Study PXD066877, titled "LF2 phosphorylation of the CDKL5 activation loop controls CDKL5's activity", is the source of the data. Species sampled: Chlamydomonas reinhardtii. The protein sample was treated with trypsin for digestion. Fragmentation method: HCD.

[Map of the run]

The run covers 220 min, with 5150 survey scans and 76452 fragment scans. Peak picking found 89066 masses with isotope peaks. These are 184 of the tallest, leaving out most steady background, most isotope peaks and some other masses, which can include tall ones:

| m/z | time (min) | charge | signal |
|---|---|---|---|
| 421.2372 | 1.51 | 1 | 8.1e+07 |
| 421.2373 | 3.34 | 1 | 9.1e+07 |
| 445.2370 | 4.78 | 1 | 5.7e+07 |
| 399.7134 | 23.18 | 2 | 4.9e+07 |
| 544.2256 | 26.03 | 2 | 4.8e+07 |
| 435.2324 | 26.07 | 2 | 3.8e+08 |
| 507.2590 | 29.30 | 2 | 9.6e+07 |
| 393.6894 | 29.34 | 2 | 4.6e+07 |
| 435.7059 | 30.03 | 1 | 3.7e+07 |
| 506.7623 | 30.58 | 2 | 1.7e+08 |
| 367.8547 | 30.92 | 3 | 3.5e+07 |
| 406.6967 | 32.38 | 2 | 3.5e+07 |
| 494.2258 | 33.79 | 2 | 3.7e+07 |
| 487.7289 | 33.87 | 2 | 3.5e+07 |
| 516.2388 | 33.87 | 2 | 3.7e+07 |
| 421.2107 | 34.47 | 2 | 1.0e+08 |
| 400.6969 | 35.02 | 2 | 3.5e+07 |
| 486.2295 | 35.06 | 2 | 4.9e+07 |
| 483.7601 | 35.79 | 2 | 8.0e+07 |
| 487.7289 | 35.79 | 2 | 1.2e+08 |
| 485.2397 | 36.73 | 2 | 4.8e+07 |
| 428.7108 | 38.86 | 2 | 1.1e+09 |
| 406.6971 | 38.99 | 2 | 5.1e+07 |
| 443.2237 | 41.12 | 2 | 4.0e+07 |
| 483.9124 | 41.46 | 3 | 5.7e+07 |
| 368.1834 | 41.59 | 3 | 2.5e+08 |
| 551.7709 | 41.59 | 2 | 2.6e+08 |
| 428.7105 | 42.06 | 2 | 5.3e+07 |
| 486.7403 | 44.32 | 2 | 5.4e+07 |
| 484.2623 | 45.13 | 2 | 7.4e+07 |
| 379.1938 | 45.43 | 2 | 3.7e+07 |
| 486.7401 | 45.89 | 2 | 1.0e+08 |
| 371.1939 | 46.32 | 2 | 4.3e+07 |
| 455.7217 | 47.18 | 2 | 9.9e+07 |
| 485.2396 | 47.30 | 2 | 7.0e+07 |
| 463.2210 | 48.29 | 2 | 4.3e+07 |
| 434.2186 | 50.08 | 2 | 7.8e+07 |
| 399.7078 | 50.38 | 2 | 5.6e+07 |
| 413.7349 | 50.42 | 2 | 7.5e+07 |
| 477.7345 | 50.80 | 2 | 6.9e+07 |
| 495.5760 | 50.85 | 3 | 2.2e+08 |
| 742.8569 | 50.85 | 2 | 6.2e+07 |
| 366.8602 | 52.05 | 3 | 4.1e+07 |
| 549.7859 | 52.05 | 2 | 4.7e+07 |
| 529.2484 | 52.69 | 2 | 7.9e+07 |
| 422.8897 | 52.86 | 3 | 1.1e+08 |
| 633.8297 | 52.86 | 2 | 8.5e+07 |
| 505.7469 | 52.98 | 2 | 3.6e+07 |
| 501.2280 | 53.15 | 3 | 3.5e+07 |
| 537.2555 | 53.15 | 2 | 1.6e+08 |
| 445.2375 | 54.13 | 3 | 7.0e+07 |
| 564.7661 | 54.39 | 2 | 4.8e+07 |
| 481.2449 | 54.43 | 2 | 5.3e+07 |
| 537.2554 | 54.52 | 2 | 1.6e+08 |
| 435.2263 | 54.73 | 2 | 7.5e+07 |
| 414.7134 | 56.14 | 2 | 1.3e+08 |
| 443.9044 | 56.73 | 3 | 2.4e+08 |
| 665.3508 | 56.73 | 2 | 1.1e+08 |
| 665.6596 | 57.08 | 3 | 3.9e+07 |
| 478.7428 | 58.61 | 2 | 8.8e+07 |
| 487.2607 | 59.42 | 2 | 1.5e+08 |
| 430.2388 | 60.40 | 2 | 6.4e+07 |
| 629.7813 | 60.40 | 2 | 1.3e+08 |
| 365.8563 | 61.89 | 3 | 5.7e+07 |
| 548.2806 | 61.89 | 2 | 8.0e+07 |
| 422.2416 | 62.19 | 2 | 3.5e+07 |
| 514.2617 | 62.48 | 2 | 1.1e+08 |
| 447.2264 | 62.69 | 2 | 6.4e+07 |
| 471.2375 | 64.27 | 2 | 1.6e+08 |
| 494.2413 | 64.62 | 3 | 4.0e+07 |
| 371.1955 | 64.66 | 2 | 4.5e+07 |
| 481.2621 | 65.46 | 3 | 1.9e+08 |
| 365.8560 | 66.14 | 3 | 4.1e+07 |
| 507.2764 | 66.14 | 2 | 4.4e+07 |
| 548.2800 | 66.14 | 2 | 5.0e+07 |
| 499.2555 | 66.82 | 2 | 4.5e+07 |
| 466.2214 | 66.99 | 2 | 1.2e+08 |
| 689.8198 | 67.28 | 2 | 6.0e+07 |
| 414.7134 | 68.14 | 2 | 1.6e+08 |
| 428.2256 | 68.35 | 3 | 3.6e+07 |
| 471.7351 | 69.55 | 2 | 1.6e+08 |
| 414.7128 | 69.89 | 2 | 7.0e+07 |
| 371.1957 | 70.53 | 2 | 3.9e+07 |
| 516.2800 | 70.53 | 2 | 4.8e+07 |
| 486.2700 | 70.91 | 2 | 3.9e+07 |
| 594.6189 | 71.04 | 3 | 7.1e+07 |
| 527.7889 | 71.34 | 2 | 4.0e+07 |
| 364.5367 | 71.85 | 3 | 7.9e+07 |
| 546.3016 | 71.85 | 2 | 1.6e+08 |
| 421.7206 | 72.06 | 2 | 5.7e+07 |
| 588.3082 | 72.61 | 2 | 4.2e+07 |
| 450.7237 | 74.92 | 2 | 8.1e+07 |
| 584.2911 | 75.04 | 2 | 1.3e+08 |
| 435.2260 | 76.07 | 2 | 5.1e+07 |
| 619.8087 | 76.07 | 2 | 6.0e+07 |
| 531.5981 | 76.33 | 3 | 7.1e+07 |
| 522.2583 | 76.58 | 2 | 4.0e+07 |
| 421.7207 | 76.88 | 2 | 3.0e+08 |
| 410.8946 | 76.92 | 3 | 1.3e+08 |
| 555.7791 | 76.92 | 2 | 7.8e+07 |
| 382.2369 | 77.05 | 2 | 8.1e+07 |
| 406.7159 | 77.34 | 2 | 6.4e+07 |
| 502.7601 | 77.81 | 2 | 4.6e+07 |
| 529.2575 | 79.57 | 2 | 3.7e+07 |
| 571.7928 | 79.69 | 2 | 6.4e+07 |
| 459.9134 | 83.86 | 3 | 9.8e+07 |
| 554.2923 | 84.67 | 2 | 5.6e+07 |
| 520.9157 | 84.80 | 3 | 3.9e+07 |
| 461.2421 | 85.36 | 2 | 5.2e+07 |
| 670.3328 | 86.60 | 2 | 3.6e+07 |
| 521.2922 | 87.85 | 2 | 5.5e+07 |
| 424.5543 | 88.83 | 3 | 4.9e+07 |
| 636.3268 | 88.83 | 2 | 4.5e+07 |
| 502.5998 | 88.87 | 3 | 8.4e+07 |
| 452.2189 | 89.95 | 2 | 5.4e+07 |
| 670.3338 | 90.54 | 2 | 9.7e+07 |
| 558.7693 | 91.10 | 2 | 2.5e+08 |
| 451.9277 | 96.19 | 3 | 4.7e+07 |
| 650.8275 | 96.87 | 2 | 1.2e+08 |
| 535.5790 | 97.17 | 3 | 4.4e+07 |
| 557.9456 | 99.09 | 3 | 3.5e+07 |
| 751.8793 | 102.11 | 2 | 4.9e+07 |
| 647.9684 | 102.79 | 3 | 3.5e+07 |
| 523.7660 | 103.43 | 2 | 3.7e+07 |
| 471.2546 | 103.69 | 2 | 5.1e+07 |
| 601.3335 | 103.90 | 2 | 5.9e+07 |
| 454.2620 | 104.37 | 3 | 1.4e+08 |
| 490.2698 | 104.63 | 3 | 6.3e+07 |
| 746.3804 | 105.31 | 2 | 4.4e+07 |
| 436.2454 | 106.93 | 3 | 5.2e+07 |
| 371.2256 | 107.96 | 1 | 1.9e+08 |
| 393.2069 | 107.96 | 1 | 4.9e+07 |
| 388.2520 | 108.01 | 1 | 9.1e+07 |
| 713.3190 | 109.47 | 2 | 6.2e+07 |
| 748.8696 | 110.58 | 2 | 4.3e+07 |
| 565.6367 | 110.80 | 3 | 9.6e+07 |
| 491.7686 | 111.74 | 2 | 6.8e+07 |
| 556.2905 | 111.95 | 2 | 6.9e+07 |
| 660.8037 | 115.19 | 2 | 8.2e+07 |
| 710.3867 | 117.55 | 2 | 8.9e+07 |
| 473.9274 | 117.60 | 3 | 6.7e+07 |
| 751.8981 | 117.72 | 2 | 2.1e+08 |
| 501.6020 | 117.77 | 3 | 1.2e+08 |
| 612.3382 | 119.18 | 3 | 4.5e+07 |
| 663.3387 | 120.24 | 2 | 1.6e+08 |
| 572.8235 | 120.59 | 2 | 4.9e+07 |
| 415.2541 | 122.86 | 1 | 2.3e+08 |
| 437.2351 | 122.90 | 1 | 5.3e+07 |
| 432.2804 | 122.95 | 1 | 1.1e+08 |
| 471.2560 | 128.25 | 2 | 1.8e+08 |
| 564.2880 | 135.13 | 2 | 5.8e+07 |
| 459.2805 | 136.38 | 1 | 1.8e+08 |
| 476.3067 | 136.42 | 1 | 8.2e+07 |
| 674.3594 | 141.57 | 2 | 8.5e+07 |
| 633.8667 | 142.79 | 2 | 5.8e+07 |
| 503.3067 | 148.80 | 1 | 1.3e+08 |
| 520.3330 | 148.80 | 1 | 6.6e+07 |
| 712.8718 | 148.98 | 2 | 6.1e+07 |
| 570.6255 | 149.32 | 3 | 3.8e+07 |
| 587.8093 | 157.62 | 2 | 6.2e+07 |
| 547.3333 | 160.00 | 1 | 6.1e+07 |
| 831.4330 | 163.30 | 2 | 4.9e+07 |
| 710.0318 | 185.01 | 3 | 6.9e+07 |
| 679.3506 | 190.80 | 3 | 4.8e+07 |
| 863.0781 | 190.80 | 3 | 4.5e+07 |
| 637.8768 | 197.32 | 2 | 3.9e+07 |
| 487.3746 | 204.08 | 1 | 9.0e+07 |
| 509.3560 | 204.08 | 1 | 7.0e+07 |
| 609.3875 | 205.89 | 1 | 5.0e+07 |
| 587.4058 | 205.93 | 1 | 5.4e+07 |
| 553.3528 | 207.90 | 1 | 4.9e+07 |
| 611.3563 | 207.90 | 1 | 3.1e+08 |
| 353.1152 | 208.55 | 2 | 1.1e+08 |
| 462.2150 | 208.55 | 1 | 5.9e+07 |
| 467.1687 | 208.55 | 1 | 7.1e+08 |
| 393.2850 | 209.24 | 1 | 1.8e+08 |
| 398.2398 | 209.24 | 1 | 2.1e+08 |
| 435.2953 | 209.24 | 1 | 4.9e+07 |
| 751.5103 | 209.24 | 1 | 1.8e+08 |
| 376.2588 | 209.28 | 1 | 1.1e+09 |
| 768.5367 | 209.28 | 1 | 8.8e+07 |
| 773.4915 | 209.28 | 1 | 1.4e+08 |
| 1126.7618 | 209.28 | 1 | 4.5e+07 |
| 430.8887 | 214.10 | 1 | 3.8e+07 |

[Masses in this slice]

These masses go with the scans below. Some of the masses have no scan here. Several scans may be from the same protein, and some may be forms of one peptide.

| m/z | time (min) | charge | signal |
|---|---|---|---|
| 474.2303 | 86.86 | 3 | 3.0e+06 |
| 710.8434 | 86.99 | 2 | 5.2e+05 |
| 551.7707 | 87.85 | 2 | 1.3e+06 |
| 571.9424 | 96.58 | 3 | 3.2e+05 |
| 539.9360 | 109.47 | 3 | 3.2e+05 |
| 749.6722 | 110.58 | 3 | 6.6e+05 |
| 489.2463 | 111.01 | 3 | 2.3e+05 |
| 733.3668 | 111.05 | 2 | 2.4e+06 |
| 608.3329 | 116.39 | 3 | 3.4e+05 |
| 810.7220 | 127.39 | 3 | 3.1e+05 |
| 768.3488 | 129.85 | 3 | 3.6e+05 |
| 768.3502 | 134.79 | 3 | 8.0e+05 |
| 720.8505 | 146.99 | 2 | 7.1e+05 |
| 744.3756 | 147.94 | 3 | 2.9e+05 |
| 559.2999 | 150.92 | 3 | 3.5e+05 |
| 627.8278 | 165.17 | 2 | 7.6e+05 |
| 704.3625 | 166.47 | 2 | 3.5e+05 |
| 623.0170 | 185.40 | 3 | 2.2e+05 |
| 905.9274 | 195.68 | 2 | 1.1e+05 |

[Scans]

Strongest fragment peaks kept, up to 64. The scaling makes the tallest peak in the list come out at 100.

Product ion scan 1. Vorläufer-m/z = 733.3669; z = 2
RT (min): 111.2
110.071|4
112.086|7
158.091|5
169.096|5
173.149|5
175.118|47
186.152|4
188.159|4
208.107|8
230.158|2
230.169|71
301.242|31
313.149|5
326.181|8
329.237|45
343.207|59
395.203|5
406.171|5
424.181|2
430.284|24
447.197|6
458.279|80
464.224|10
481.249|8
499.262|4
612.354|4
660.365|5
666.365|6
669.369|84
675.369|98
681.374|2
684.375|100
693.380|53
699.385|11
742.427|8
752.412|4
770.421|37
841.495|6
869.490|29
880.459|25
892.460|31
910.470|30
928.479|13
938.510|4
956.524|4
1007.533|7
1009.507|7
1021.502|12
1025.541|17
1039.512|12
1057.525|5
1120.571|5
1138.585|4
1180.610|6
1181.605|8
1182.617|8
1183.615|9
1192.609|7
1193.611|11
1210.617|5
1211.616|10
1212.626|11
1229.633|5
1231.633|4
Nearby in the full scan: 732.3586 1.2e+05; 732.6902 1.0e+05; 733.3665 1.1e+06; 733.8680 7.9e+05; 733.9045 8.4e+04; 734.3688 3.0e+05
Peptide call: (tmt)-VEPGSAVSS(ph)PAR (0.95)
Fragment annotation:
- 684.375: p-H3PO4 2+
- 669.369: y7-H3PO4
- 458.279: b2
- 230.169: intact tag
- 343.207: y3
- 175.118: y1
- 329.237: b1
- 770.421: b6
- 301.242: a1
- 910.470: y10-H3PO4
- 869.490: b7
- 430.284: a2
- 1025.541: b9-H3PO4
- 1039.512: y11-H3PO4
- 699.385: b5
- 326.181: y3-NH3
- 742.427: a6
- 112.086: immonium R-NH3
- 841.495: a7
- 447.197: y9-H2O 2+
- 158.091: y1-NH3
- 313.149: PGSA internal
- 169.096: PA internal
- 499.262: y5-H3PO4
- 752.412: b6-H2O
- 612.354: b4
- 956.524: b8
- 938.510: b8-H2O
- 681.374: b5-H2O

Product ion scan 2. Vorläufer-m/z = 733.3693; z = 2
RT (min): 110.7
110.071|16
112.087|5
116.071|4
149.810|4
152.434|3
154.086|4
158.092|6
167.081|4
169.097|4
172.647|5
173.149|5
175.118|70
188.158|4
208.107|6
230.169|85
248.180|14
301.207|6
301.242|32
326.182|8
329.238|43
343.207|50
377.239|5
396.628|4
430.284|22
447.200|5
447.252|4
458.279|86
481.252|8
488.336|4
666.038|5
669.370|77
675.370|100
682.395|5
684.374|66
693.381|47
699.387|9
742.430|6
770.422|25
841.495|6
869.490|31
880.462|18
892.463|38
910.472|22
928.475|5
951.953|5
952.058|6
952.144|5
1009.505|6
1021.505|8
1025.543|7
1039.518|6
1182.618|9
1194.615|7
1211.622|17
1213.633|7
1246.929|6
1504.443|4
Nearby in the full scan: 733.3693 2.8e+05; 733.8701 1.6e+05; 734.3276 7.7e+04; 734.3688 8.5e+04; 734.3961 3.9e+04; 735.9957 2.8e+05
The same precursor as scan 1. The peaks in common include scan 1's b1, b2, b5, b6, b7, y1 and y3.
Peptide call: (tmt)-VEPGSAVSS(ph)PAR (0.90); alternatively (tmt)-VEPGSAVS(ph)SPAR (0.10)
Fragment annotation (top candidate):
- 458.279: b2
- 230.169: intact tag
- 669.370: y7-H3PO4
- 175.118: y1
- 684.374: p-H3PO4 2+
- 343.207: y3
- 329.238: b1
- 301.242: a1
- 869.490: b7
- 770.422: b6
- 910.472: y10-H3PO4
- 430.284: a2
- 699.387: b5
- 326.182: y3-NH3
- 1025.543: b9-H3PO4
- 742.430: a6
- 841.495: a7
- 158.092: y1-NH3
- 1039.518: y11-H3PO4
- 112.087: immonium R-NH3
- 447.200: y9-H2O 2+
- 169.097: PA internal

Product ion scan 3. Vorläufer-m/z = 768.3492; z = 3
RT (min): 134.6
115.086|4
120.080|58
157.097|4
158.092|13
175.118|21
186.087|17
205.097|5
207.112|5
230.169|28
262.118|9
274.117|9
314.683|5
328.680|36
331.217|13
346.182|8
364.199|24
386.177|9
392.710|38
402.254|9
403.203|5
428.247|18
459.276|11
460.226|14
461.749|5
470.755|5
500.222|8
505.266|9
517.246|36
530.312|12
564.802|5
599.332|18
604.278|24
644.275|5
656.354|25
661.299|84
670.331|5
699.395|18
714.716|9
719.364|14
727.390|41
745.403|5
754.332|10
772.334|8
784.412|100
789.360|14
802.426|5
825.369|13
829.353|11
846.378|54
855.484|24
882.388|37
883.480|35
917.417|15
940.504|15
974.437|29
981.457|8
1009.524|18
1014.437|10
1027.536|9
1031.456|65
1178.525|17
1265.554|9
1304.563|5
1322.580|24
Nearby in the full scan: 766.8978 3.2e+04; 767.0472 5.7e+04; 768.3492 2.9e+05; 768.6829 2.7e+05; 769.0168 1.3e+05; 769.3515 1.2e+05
Peptide call: (tmt)-TAGAS(ph)GAGVGSFGGAGQGSGGGGGGR (0.99)
Fragment annotation:
- 784.412: b8-H3PO4
- 661.299: y9
- 1031.456: y14
- 120.080: immonium F
- 846.378: y11
- 727.390: b7-H3PO4
- 882.388: b8
- 517.246: y7
- 883.480: b9-H3PO4
- 974.437: y13
- 230.169: intact tag
- 656.354: b6-H3PO4
- 1322.580: y17
- 604.278: y8
- 175.118: y1
- 599.332: b5-H3PO4
- 1178.525: y15
- 186.087: GQ internal
- 940.504: b10-H3PO4
- 917.417: y12
- 460.226: y6
- 789.360: y10
- 331.217: b1
- 825.369: b7
- 158.092: y1-NH3
- 530.312: b4
- 459.276: b3
- 829.353: y11-NH3
- 754.332: b6
- 1014.437: y14-NH3
- 402.254: b2
- 1027.536: b11-H3PO4
- 386.177: y5-NH3
- 1265.554: y16
- 262.118: FGG internal
- 772.334: y10-NH3
- 500.222: y7-NH3
- 981.457: b9
- 346.182: y4
- 403.203: y5
- 1304.563: y17-H2O
- 644.275: y9-NH3
- 205.097: FG internal
- 157.097: GV internal

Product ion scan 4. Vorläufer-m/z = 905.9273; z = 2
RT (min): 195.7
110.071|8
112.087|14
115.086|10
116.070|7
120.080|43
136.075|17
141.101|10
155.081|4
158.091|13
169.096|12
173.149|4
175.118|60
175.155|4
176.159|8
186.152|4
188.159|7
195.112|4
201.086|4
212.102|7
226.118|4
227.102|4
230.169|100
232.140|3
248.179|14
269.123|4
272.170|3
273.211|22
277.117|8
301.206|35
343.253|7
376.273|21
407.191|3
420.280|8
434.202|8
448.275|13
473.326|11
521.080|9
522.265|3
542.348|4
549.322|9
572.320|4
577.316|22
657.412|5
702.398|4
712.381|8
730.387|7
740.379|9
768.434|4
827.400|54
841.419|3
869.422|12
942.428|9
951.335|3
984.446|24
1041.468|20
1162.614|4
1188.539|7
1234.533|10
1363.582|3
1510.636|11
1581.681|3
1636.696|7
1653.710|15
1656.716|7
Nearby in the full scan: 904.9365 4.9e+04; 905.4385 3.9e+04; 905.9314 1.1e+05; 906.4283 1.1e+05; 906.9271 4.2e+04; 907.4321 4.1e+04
Peptide call: (tmt)-AFEYEDGFTAFER (0.99)
Fragment annotation:
- 230.169: intact tag
- 175.118: y1
- 827.400: y7
- 120.080: immonium F
- 301.206: b1
- 984.446: b6
- 273.211: a1
- 577.316: b3
- 1041.468: b7
- 136.075: immonium Y
- 112.087: immonium R-NH3
- 448.275: b2
- 158.091: y1-NH3
- 869.422: b5
- 1510.636: y12
- 1234.533: y10
- 942.428: y8
- 740.379: b4
- 549.322: a3
- 712.381: a4
- 420.280: a2
- 434.202: y3-NH3
- 277.117: FE internal
- 1188.539: b8
- 1363.582: y11
- 522.265: y4

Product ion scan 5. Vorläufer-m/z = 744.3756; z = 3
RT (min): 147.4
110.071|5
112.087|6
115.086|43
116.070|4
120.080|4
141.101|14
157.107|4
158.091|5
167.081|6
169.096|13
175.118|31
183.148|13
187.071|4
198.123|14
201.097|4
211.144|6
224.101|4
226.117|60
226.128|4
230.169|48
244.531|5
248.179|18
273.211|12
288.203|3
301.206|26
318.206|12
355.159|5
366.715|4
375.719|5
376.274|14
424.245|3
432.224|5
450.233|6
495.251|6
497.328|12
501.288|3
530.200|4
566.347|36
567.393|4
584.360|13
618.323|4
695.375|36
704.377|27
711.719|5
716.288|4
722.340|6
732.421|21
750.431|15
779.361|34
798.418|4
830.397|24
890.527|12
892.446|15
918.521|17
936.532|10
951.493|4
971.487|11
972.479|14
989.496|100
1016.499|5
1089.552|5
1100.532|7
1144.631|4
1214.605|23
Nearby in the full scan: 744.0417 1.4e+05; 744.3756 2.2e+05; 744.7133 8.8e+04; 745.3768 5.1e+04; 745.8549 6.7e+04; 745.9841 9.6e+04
Peptide call: (tmt)-APVSPS(ph)PAPQPLGSSANSTR selected as M+1 (0.65); alternatively (tmt)-APVS(ph)PSPAPQPLGSSANSTR selected as M+1 (0.35)
Fragment annotation (top candidate):
- 989.496: y10
- 226.117: PQ internal
- 230.169: intact tag
- 566.347: b4-H2O
- 779.361: y8
- 175.118: y1
- 301.206: b1
- 830.397: b6-H2O
- 1214.605: y12
- 918.521: b8-H3PO4
- 892.446: y9
- 750.431: b6-H3PO4
- 141.101: PA-CO internal
- 972.479: y10-NH3
- 198.123: PQ-CO internal
- 169.096: PA internal
- 584.360: b4
- 183.148: PL-CO internal
- 497.328: b3
- 273.211: a1
- 971.487: y10-H2O
- 1100.532: y11-NH3
- 112.087: immonium R-NH3
- 722.340: y7
- 211.144: PL internal
- 495.251: y10 2+
- 158.091: y1-NH3
- 1016.499: b8
- 530.200: PS(ph)PAP internal
- 157.107: y1-H2O

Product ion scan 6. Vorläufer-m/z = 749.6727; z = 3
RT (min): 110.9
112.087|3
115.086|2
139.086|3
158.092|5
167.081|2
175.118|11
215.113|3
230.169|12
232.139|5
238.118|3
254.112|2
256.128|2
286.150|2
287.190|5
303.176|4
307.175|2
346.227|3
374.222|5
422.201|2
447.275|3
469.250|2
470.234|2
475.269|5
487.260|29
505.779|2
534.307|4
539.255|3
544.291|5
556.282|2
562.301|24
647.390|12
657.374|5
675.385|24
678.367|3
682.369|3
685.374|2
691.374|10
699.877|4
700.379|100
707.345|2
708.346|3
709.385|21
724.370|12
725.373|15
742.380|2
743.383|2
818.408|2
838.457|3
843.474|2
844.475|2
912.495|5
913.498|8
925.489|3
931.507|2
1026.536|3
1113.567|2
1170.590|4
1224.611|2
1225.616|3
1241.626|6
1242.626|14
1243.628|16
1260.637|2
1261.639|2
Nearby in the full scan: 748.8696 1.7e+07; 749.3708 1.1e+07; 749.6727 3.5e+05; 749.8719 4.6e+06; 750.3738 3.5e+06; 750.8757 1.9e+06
Peptide call: (tmt)-VSGM(ox)GSGS(ph)GGGAAQGAAAASSAGR (0.15); alternatively (tmt)-VSGM(ox)GSGSGGGAAQGAAAAS(ph)SAGR (0.15); alternatively (tmt)-VSGM(ox)GS(ph)GSGGGAAQGAAAASSAGR (0.15); alternatively (tmt)-VSGM(ox)GSGSGGGAAQGAAAASS(ph)AGR (0.10)
Fragment annotation (top candidate):
- 700.379: b6-CH4SO
- 230.169: intact tag
- 175.118: y1
- 232.139: y2
- 158.092: y1-NH3
- 303.176: y3
- 215.113: y2-NH3
- 112.087: immonium R-NH3
- 818.408: y10
- 286.150: y3-NH3
- 743.383: y9-H2O

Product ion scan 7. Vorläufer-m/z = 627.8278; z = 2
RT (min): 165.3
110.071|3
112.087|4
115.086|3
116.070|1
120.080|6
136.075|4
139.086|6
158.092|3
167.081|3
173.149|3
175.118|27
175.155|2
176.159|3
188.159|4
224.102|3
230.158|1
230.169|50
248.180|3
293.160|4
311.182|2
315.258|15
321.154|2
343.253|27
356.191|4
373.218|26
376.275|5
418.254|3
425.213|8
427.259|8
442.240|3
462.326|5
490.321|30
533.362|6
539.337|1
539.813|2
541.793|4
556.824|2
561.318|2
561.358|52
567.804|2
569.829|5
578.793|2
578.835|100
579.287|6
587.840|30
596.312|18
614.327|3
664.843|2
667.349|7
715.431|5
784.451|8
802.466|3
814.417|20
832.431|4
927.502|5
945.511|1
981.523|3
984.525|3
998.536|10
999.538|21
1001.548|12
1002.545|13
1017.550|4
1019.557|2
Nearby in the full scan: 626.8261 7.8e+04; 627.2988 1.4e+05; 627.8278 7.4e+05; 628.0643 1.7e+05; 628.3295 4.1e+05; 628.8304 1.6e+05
Peptide call: (tmt)-LFAPGS(ph)PTR (0.99)
Fragment annotation:
- 578.835: p-H3PO4 2+
- 561.358: b3
- 230.169: intact tag
- 490.321: b2
- 343.253: b1
- 175.118: y1
- 373.218: y3
- 814.417: y8-H3PO4
- 596.312: y6-H3PO4
- 315.258: a1
- 784.451: b6-H3PO4
- 667.349: y7-H3PO4
- 533.362: a3
- 120.080: immonium F
- 715.431: b5
- 462.326: a2
- 356.191: y3-NH3
- 112.087: immonium R-NH3
- 158.092: y1-NH3
- 442.240: y4-H3PO4

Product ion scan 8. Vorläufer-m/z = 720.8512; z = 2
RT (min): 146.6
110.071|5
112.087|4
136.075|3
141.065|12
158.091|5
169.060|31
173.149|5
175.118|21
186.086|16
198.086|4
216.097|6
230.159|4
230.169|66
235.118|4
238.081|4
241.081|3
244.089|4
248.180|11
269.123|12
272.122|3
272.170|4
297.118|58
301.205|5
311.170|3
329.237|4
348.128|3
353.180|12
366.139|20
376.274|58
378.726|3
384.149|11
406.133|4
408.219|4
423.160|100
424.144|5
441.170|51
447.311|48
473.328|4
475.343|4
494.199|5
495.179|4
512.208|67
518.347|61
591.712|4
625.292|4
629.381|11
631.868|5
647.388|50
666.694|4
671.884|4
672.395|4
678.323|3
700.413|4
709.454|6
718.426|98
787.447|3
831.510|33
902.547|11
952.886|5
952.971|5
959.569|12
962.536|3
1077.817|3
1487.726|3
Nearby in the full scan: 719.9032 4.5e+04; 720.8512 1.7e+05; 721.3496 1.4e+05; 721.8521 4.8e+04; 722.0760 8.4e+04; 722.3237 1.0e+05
Peptide call: (ac)-S(ph)GQSGAIAEAAK(tmt) (0.85); alternatively (ac)-SGQS(ph)GAIAEAAK(tmt) (0.10)
Fragment annotation (top candidate):
- 718.426: y5
- 512.208: b6-H3PO4
- 230.169: intact tag
- 518.347: y3
- 297.118: b3-H3PO4
- 376.274: y1
- 441.170: b5-H3PO4
- 647.388: y4
- 447.311: y2
- 831.510: y6
- 169.060: b2-H3PO4
- 186.086: GQ internal
- 959.569: y8
- 902.547: y7
- 384.149: b4-H3PO4
- 629.381: y4-H2O
- 216.097: QS internal
- 158.091: GQ-CO internal
- 198.086: QS-H2O internal
- 625.292: b7-H3PO4
- 700.413: y5-H2O
- 272.122: AEA internal

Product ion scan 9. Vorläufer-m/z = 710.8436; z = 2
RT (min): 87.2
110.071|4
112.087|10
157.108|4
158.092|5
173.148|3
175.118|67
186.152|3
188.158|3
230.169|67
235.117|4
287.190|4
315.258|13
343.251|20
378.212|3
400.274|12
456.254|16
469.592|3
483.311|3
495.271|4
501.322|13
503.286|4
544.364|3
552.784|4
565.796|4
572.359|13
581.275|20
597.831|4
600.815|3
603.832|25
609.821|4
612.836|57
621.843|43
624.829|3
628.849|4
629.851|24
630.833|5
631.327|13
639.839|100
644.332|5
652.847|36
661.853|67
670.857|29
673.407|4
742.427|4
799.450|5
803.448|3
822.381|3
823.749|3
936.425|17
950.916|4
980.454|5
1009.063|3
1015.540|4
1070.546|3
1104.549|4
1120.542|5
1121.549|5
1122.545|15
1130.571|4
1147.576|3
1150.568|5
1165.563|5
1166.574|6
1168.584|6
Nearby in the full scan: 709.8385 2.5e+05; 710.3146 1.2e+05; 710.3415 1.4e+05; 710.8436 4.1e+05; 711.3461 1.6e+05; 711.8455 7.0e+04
Peptide call: (tmt)-LGTATS(ph)GPHDR (0.98)
Fragment annotation:
- 175.118: y1
- 661.853: p-H3PO4 2+
- 230.169: intact tag
- 343.251: b1
- 581.275: y5
- 315.258: a1
- 501.322: b3
- 572.359: b4
- 400.274: b2
- 112.087: immonium R-NH3
- 980.454: y10-H3PO4
- 158.092: y1-NH3
- 799.450: b7-H3PO4
- 742.427: b6-H3PO4
- 157.108: y1-H2O
- 110.071: immonium H
- 673.407: b5
- 544.364: a4
- 483.311: b3-H2O

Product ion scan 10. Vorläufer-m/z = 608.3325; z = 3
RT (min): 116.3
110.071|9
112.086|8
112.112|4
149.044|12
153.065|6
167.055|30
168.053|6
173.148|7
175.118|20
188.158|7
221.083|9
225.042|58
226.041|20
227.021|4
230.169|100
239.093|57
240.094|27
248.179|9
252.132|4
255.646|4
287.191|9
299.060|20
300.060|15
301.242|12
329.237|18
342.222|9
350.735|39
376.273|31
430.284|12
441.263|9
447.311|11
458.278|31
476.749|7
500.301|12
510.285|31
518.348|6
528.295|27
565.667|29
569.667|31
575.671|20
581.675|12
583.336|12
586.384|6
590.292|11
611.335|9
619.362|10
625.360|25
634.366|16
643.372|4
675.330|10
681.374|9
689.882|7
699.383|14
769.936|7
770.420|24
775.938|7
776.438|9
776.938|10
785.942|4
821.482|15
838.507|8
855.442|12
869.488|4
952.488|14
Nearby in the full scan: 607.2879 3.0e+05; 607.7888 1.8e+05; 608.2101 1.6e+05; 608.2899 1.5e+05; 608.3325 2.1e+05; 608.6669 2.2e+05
Compared with scan 2, the neutral mass is about 357.25 Da heavier. Recurring here: that scan's b1, b2, b5, b6 and b7.
Peptide call: (tmt)-VEPGSAVSS(ph)PARK(tmt) (0.80); alternatively (tmt)-VEPGSAVS(ph)SPARK(tmt) (0.20)
Fragment annotation (top candidate):
- 230.169: intact tag
- 350.735: y4 2+
- 376.273: y1
- 458.278: b2
- 770.420: b6
- 575.671: p-H3PO4 3+
- 329.237: b1
- 634.366: y11-H3PO4 2+
- 699.383: b5
- 430.284: a2
- 301.242: a1
- 342.222: y4-NH3 2+
- 681.374: b5-H2O
- 112.086: immonium R-NH3
- 586.384: y3-NH3
- 869.488: b7

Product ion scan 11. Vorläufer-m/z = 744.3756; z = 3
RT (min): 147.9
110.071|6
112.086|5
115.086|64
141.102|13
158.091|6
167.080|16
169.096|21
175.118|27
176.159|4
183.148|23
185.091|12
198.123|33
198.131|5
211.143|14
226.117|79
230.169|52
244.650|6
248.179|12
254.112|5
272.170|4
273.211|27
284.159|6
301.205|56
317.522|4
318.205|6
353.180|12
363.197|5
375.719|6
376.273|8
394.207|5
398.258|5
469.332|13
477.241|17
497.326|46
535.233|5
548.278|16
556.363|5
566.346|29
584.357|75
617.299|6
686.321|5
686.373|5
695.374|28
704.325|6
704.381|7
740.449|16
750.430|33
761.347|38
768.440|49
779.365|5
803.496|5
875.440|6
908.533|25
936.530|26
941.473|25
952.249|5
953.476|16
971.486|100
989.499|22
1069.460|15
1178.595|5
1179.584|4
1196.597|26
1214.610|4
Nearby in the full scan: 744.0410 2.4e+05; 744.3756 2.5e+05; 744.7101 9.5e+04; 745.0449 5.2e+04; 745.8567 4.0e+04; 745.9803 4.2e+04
Peptide call: (tmt)-APVSPSPAPQPLGSS(ph)ANSTR selected as M+1 (0.85); alternatively (tmt)-APVSPSPAPQPLGS(ph)SANSTR selected as M+1 (0.15)
Fragment annotation (top candidate):
- 971.486: y10-H3PO4
- 226.117: PQ internal
- 584.357: b4
- 301.205: b1
- 230.169: intact tag
- 768.440: b6
- 497.326: b3
- 761.347: y8-H3PO4
- 198.123: PQ-CO internal
- 750.430: b6-H2O
- 566.346: b4-H2O
- 175.118: y1
- 273.211: a1
- 936.530: b8
- 1196.597: y12-H3PO4
- 908.533: a8
- 183.148: PL-CO internal
- 169.096: PA internal
- 477.241: y4
- 548.278: y5
- 167.080: SP-H2O internal
- 740.449: a6
- 1069.460: y10
- 211.143: PL internal
- 469.332: a3
- 141.102: PA-CO internal
- 353.180: PSPA internal
- 185.091: SP internal
- 158.091: y1-NH3
- 284.159: PVS internal
- 704.325: y7-H3PO4
- 617.299: y6-H3PO4
- 363.197: y3
- 112.086: immonium R-NH3
- 398.258: b2
- 556.363: a4
- 394.207: PAPQ internal
- 535.233: y10 2+

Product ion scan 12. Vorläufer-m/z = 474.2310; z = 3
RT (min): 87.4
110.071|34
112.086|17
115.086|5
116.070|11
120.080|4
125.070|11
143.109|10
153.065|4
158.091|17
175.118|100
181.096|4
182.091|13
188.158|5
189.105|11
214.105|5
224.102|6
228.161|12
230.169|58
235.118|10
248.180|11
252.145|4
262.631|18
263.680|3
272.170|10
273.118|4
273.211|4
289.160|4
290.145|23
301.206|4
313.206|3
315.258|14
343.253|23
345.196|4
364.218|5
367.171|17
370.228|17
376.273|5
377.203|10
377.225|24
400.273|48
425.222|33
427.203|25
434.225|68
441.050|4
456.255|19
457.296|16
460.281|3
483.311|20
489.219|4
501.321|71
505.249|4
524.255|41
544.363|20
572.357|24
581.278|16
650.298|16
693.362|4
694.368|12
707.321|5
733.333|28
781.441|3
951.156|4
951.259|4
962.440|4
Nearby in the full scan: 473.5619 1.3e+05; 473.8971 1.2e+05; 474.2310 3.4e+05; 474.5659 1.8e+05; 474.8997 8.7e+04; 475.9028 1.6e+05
The same neutral mass as scan 9, in a different charge state and at about the same time. Shared peaks include scan 9's b1, b2, b3, b4, y1 and y5.
Peptide call: (tmt)-LGTATS(ph)GPHDR (0.95)
Fragment annotation:
- 175.118: y1
- 501.321: b3
- 230.169: intact tag
- 400.273: b2
- 524.255: y4
- 110.071: immonium H
- 427.203: y3
- 572.357: b4
- 343.253: b1
- 290.145: y2
- 483.311: b3-H2O
- 544.363: a4
- 262.631: y4 2+
- 112.086: immonium R-NH3
- 158.091: y1-NH3
- 650.298: y6-H3PO4
- 581.278: y5
- 315.258: a1
- 235.118: PH internal
- 214.105: y3 2+
- 273.118: y2-NH3

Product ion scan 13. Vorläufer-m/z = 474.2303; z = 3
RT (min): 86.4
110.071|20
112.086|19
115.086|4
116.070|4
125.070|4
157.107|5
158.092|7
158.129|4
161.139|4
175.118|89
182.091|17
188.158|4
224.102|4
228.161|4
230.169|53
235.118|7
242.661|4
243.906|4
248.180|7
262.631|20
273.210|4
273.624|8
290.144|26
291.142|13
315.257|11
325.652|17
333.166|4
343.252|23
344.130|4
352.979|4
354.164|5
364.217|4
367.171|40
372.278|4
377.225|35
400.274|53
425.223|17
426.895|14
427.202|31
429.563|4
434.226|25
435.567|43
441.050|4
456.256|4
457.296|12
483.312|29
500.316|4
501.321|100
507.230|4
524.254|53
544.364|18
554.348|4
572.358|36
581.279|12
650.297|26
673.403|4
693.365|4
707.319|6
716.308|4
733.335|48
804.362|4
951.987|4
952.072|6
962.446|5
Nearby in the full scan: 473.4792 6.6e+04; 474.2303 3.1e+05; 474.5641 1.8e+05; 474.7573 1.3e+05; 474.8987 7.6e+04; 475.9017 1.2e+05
Same precursor as scan 12. Recurring here: that scan's b3, b4, y1, y2, y3, y4, y4 2+ and y5.
Peptide call: (tmt)-LGTATS(ph)GPHDR (0.99)
Fragment annotation:
- 501.321: b3
- 175.118: y1
- 230.169: intact tag
- 400.274: b2
- 524.254: y4
- 572.358: b4
- 427.202: y3
- 483.312: b3-H2O
- 290.144: y2
- 650.297: y6-H3PO4
- 343.252: b1
- 262.631: y4 2+
- 110.071: immonium H
- 112.086: immonium R-NH3
- 544.364: a4
- 325.652: y6-H3PO4 2+
- 291.142: y5 2+
- 581.279: y5
- 315.257: a1
- 158.092: y1-NH3
- 235.118: PH internal
- 157.107: y1-H2O
- 554.348: b4-H2O
- 507.230: y4-NH3
- 372.278: a2
- 673.403: b5

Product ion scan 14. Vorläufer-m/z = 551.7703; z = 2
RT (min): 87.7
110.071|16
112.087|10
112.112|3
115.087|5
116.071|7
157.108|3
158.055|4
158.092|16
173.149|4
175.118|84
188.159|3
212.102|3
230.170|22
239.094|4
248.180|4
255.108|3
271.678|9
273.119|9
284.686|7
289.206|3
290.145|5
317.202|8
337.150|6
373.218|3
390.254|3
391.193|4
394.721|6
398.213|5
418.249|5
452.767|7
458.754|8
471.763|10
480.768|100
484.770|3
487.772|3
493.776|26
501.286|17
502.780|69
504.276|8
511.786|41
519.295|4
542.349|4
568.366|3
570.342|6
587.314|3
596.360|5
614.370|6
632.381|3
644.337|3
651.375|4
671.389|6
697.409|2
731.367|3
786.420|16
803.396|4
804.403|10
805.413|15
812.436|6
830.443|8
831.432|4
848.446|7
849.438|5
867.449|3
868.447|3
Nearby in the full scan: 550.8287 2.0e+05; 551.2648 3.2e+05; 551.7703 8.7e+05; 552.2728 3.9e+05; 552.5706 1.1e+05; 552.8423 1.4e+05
Peptide call: (tmt)-STT(ph)LTDR (0.95)
Fragment annotation:
- 175.118: y1
- 502.780: p-H3PO4 2+
- 230.170: intact tag
- 501.286: b3-H3PO4
- 158.092: y1-NH3
- 112.087: immonium R-NH3
- 273.119: y2-NH3
- 317.202: b1
- 504.276: y4
- 830.443: b6-H3PO4
- 614.370: b4-H3PO4
- 418.249: b2
- 290.145: y2
- 391.193: y3
- 390.254: a2
- 289.206: a1
- 587.314: y5-H3PO4
- 157.108: y1-H2O

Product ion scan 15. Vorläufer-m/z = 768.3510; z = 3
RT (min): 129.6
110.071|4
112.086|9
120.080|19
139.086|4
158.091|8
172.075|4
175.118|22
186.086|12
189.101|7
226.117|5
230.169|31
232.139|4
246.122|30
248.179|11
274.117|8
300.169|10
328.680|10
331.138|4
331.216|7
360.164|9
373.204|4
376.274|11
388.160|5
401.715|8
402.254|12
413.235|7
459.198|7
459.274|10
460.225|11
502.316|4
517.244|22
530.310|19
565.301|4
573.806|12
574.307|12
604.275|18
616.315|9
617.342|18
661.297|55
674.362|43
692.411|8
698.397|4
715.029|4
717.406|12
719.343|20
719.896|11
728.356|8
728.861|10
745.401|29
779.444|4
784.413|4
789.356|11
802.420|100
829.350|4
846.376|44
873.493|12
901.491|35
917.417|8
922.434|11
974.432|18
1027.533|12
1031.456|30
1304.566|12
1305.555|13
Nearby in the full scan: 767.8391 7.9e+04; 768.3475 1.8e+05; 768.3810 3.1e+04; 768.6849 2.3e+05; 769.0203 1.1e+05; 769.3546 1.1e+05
Same precursor as scan 3, but 5 min earlier. A modification may sit on another residue here, which would move the fragments between the two sites. Recurring here: scan 3's y7, y8, y9, y10, y11, y12, y13 and y14.
Peptide call: (tmt)-TAGASGAGVGS(ph)FGGAGQGSGGGGGGR (0.99)
Fragment annotation:
- 802.420: b8
- 661.297: y9
- 846.376: y11
- 674.362: b6
- 901.491: b9
- 230.169: intact tag
- 1031.456: y14
- 745.401: b7
- 517.244: y7
- 175.118: y1
- 530.310: b4
- 120.080: immonium F
- 604.275: y8
- 974.432: y13
- 617.342: b5
- 1304.566: y17-H3PO4
- 402.254: b2
- 717.406: a7
- 186.086: GQ internal
- 1027.533: b11-H3PO4
- 873.493: a9
- 789.356: y10
- 460.225: y6
- 459.274: b3
- 112.086: immonium R-NH3
- 917.417: y12
- 158.091: y1-NH3
- 331.216: b1
- 829.350: y11-NH3
- 502.316: a4
- 232.139: y2
- 784.413: b8-H2O

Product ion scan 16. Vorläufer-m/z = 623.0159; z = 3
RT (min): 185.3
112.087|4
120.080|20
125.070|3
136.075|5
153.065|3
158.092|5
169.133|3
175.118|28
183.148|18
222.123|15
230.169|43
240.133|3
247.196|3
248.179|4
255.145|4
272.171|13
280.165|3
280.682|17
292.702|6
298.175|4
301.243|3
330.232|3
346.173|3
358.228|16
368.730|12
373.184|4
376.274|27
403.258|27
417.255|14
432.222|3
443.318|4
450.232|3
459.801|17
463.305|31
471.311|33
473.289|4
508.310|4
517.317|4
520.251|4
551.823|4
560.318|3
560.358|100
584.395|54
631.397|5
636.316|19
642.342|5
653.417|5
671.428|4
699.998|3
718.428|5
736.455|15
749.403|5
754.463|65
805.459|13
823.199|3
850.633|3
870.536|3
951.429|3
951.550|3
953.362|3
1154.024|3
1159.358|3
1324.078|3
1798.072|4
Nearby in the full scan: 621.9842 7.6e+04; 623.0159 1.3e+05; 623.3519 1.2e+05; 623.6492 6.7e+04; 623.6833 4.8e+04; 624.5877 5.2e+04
Peptide call: (tmt)-QILST(ph)PLSSAPSK(tmt) (0.98)
Fragment annotation:
- 560.358: y3
- 754.463: b5-H3PO4
- 584.395: b3
- 230.169: intact tag
- 471.311: b2
- 463.305: y2
- 376.274: y1
- 280.682: y3 2+
- 358.228: b1
- 805.459: y6
- 272.171: y3-NH3 2+
- 631.397: y4
- 718.428: y5
- 653.417: b4-H2O
- 443.318: a2
- 298.175: PLS internal
- 671.428: b4
- 280.165: PLS-H2O internal
- 330.232: a1

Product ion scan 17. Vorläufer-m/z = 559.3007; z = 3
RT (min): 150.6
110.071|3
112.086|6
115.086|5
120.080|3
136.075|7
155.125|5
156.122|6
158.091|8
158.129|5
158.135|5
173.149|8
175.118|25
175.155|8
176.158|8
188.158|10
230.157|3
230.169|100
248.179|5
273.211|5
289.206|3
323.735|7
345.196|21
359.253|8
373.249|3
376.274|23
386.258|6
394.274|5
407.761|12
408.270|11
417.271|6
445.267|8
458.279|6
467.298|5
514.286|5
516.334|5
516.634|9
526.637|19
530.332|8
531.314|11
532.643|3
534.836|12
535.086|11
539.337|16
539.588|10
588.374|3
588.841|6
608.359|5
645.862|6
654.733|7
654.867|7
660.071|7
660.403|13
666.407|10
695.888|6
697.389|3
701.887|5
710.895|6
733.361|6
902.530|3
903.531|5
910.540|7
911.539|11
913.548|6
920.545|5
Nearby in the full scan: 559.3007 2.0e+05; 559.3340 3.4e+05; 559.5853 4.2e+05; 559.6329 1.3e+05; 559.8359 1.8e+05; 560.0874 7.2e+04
Peptide call: (tmt)-DLK(tmt)PFSS(ph)STR (0.55); alternatively (tmt)-DLK(tmt)PFS(ph)SSTR (0.30); alternatively (tmt)-DLK(tmt)PFSSS(ph)TR (0.05)
Fragment annotation (top candidate):
- 230.169: intact tag
- 175.118: y1
- 345.196: b1
- 526.637: p-H3PO4 3+
- 408.270: b3 2+
- 158.091: y1-NH3
- 530.332: b5 2+
- 112.086: immonium R-NH3
- 458.279: b2
- 608.359: b7-H3PO4 2+
- 120.080: immonium F

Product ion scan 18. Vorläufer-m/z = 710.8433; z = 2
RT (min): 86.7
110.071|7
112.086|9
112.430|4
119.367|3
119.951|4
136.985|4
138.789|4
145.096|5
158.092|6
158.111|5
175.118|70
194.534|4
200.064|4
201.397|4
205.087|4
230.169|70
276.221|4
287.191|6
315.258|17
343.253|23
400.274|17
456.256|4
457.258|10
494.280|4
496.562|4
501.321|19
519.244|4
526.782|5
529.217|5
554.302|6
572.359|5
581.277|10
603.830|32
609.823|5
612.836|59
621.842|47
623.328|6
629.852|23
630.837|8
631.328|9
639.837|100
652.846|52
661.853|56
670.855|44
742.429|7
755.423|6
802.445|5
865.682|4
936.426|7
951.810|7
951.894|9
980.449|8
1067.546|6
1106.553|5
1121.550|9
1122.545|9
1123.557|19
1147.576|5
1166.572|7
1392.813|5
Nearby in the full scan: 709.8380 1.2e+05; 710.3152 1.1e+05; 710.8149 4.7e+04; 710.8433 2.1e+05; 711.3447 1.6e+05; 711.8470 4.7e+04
Same precursor as scan 9. Recurring here: that scan's b1, b2, b3, b4, y1 and y5.
Peptide call: (tmt)-LGTATS(ph)GPHDR (0.75); alternatively (tmt)-LGTAT(ph)SGPHDR (0.25)
Fragment annotation (top candidate):
- 175.118: y1
- 230.169: intact tag
- 661.853: p-H3PO4 2+
- 343.253: b1
- 501.321: b3
- 400.274: b2
- 315.258: a1
- 581.277: y5
- 112.086: immonium R-NH3
- 980.449: y10-H3PO4
- 742.429: b6-H3PO4
- 110.071: immonium H
- 158.092: y1-NH3
- 572.359: b4

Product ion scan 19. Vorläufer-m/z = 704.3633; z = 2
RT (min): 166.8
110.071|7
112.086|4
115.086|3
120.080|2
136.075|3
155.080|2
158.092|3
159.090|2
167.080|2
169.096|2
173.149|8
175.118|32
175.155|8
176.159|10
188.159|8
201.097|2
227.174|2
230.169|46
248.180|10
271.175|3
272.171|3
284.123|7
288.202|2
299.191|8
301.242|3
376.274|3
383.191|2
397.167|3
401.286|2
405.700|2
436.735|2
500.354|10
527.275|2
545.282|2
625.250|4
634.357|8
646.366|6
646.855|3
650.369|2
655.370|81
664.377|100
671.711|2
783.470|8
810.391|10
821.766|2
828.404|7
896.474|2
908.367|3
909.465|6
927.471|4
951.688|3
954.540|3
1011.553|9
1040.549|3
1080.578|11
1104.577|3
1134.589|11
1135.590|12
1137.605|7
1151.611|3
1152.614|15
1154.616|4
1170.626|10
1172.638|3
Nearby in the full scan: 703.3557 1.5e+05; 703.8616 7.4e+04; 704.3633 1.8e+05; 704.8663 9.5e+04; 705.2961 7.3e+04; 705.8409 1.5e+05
Peptide call: (tmt)-S(ph)GGGGPGEVLLR (0.99)
Fragment annotation:
- 655.370: p-H3PO4 2+
- 230.169: intact tag
- 175.118: y1
- 810.391: b8-H3PO4
- 500.354: y4
- 1011.553: y11
- 783.470: y7
- 284.123: PGE internal
- 909.465: b9-H3PO4
- 112.086: immonium R-NH3
- 625.250: b5
- 271.175: y2-NH3
- 908.367: b8
- 158.092: y1-NH3
- 397.167: b1
- 954.540: y10
- 288.202: y2
- 527.275: b5-H3PO4
- 401.286: y3
- 383.191: PGEV internal

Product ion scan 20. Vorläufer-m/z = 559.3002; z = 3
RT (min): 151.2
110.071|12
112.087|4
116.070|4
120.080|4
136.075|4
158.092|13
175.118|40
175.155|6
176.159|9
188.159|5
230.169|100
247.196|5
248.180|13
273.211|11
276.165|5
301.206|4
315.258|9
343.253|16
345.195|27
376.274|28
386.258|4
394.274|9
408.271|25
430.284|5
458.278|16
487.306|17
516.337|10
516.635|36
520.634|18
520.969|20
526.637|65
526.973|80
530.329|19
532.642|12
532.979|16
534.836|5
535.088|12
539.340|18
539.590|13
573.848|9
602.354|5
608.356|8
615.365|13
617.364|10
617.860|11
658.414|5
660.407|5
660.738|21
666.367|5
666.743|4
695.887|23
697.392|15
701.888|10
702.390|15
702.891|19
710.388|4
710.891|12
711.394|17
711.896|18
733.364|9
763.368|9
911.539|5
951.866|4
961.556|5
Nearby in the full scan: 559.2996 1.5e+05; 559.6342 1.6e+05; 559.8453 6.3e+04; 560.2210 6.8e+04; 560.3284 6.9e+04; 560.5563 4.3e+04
Peptide call: (tmt)-DLK(tmt)PFSS(ph)STR (0.70); alternatively (tmt)-DLK(tmt)PFSSS(ph)TR (0.15); alternatively (tmt)-DLK(tmt)PFS(ph)SSTR (0.15)
Fragment annotation (top candidate):
- 230.169: intact tag
- 526.973: p-H3PO4 3+ 13C
- 526.637: p-H3PO4 3+
- 175.118: y1
- 345.195: b1
- 408.271: b3 2+
- 530.329: b5 2+
- 702.891: b9-H3PO4 2+ 13C
- 458.278: b2
- 702.390: b9-H3PO4 2+
- 158.092: y1-NH3
- 617.860: y9-H3PO4 2+ 13C
- 617.364: y9-H3PO4 2+
- 573.848: b6 2+
- 763.368: y7-H3PO4
- 608.356: b7-H3PO4 2+
- 430.284: a2
- 276.165: y2
- 112.087: immonium R-NH3
- 120.080: immonium F

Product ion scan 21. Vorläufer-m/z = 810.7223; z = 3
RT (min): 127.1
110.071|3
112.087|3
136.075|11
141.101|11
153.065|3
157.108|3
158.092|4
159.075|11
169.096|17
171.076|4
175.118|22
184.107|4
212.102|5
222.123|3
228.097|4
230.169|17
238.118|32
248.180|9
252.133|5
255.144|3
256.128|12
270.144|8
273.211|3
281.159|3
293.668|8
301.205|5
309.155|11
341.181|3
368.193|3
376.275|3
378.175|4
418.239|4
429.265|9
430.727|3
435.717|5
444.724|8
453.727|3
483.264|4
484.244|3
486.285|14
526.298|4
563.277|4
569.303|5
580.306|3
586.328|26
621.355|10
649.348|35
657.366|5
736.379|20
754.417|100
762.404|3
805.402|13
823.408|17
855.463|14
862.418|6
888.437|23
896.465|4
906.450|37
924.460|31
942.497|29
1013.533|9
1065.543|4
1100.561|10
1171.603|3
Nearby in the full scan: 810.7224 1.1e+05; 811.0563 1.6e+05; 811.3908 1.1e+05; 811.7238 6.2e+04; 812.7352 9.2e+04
Peptide call: (tmt)-AQGYSSTPAS(ph)ASASTPAPATAAR (0.75); alternatively (tmt)-AQGYSST(ph)PASASASTPAPATAAR (0.20)
Fragment annotation (top candidate):
- 754.417: y8
- 906.450: b7-H2O
- 649.348: b4
- 924.460: b7
- 942.497: y10
- 586.328: y6
- 175.118: y1
- 736.379: b5
- 169.096: PA internal
- 230.169: intact tag
- 823.408: b6
- 855.463: y9
- 486.285: b3
- 805.402: b6-H2O
- 159.075: AS internal
- 141.101: PA-CO internal
- 136.075: immonium Y
- 621.355: a4
- 1100.561: y12
- 429.265: b2
- 1013.533: y11
- 270.144: TPA internal
- 293.668: y6 2+
- 252.133: TPA-H2O internal
- 301.205: b1
- 657.366: y7
- 569.303: y6-NH3
- 158.092: y1-NH3
- 896.465: a7
- 418.239: y4
- 273.211: a1
- 341.181: APAT internal
- 157.108: y1-H2O
- 1171.603: y13
- 112.087: immonium R-NH3

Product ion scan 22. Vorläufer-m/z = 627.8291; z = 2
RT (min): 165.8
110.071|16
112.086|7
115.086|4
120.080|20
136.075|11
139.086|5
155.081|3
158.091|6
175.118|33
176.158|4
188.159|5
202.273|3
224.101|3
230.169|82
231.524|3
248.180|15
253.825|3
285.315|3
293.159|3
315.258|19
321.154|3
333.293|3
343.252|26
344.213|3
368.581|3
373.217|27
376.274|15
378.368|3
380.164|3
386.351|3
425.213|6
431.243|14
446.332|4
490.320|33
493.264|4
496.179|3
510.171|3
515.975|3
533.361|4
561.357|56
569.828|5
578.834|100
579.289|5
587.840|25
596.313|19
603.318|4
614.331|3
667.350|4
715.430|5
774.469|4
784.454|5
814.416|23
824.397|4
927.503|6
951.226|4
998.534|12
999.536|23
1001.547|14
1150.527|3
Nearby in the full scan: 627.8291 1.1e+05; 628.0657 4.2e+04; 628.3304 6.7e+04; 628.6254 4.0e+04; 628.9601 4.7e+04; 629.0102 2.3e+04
The same precursor as scan 7. The peaks in common include that scan's b1, b2, b3, b5, y1 and y3.
Peptide call: (tmt)-LFAPGS(ph)PTR (0.95)
Fragment annotation:
- 578.834: p-H3PO4 2+
- 230.169: intact tag
- 561.357: b3
- 490.320: b2
- 175.118: y1
- 373.217: y3
- 343.252: b1
- 814.416: y8-H3PO4
- 120.080: immonium F
- 596.313: y6-H3PO4
- 315.258: a1
- 112.086: immonium R-NH3
- 158.091: y1-NH3
- 784.454: b6-H3PO4
- 715.430: b5
- 533.361: a3
- 667.350: y7-H3PO4
- 155.081: PG internal

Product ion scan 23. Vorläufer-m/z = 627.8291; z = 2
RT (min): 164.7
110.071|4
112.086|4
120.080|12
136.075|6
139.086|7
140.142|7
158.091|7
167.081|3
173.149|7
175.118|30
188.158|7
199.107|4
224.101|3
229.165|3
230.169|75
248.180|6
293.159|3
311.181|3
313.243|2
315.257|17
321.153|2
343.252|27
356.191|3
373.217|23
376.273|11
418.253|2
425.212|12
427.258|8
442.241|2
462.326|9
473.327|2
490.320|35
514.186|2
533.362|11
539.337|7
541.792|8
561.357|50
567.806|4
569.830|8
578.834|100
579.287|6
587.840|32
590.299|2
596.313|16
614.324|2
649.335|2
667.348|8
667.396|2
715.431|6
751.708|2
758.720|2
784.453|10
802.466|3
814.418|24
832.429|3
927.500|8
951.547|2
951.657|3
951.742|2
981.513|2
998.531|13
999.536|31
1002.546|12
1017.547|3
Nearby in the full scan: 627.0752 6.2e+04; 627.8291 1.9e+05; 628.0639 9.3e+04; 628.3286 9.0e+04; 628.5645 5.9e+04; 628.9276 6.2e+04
The same precursor as scan 22. Recurring here: that scan's b1, b2, b3, b5, y1 and y3.
Peptide call: (tmt)-LFAPGS(ph)PTR (0.98)
Fragment annotation:
- 578.834: p-H3PO4 2+
- 230.169: intact tag
- 561.357: b3
- 490.320: b2
- 175.118: y1
- 343.252: b1
- 814.418: y8-H3PO4
- 373.217: y3
- 315.257: a1
- 596.313: y6-H3PO4
- 120.080: immonium F
- 533.362: a3
- 784.453: b6-H3PO4
- 462.326: a2
- 667.348: y7-H3PO4
- 158.091: y1-NH3
- 715.431: b5
- 112.086: immonium R-NH3
- 199.107: PT internal
- 356.191: y3-NH3
- 442.241: y4-H3PO4

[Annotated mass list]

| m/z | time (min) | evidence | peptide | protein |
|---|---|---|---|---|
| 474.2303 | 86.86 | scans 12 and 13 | (tmt)-LGTATS(ph)GPHDR | EF-hand domain-containing protein (A0A2K3E8C8) |
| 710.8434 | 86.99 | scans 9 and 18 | (tmt)-LGTATS(ph)GPHDR | EF-hand domain-containing protein (A0A2K3E8C8) |
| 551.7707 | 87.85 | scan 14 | (tmt)-STT(ph)LTDR | Dynein heavy chain (A0A2K3E6A9) |
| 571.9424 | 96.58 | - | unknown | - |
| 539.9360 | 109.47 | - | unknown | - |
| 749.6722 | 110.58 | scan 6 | (tmt)-VSGM(ox)GSGS(ph)GGGAAQGAAAASSAGR (only a guess) | Dynein heavy chain (A0A2K3E6A9), if the peptide is right |
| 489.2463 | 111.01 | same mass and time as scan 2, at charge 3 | (tmt)-VEPGSAVSS(ph)PAR (site uncertain) | Dynein heavy chain (A0A2K3E6A9) |
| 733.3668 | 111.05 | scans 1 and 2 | (tmt)-VEPGSAVSS(ph)PAR | Dynein heavy chain (A0A2K3E6A9) |
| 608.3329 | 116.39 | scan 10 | (tmt)-VEPGSAVSS(ph)PARK(tmt) (site uncertain) | Dynein heavy chain (A0A2K3E6A9) |
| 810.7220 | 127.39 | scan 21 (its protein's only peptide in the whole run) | (tmt)-AQGYSSTPAS(ph)ASASTPAPATAAR (site uncertain) | Alpha-type protein kinase domain-containing protein (A0A2K3CQB5) (rests on one peptide) |
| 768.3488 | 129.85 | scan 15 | (tmt)-TAGASGAGVGS(ph)FGGAGQGSGGGGGGR | EF-hand domain-containing protein (A0A2K3E8C8) |
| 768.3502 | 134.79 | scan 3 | (tmt)-TAGAS(ph)GAGVGSFGGAGQGSGGGGGGR | EF-hand domain-containing protein (A0A2K3E8C8) |
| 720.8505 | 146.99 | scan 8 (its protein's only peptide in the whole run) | (ac)-S(ph)GQSGAIAEAAK(tmt) (site uncertain) | Profilin (A8JFA1) (rests on one peptide) |
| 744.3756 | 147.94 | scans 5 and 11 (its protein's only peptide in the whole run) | (tmt)-APVSPSPAPQPLGSS(ph)ANSTR selected as M+1 (site uncertain) | Uncharacterized protein (A0A2K3DJ48) (rests on one peptide) |
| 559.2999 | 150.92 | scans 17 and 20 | (tmt)-DLK(tmt)PFSS(ph)STR (site uncertain) | Dynein heavy chain (A0A2K3E6A9) |
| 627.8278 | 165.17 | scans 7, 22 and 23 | (tmt)-LFAPGS(ph)PTR | Dynein heavy chain (A0A2K3E6A9) |
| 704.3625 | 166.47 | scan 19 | (tmt)-S(ph)GGGGPGEVLLR | Dynein heavy chain (A0A2K3E6A9) |
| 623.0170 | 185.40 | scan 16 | (tmt)-QILST(ph)PLSSAPSK(tmt) | Dynein heavy chain (A0A2K3E6A9) |
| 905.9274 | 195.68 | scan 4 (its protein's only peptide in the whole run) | (tmt)-AFEYEDGFTAFER | phosphoglycerate mutase (2,3-diphosphoglycerate-independent) (A8HVU5) (rests on one peptide) |

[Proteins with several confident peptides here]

- Scans 1, 2, 7, 10, 14, 16, 17, 19, 20, 22 and 23: 7 peptides of Dynein heavy chain (CHLRE_01g021950v5, A0A2K3E6A9). These scans cover residues 27-39, 217-226, 2675-2687, 4212-4220, 4230-4241 and 4460-4466 of its 7388 residues. Scan 6 may belong here too.
- Scans 3, 9, 12, 13, 15 and 18: 2 peptides of EF-hand domain-containing protein (CHLRE_01g055428v5, A0A2K3E8C8). These scans cover residues 302-327 and 391-401 of its 405 residues.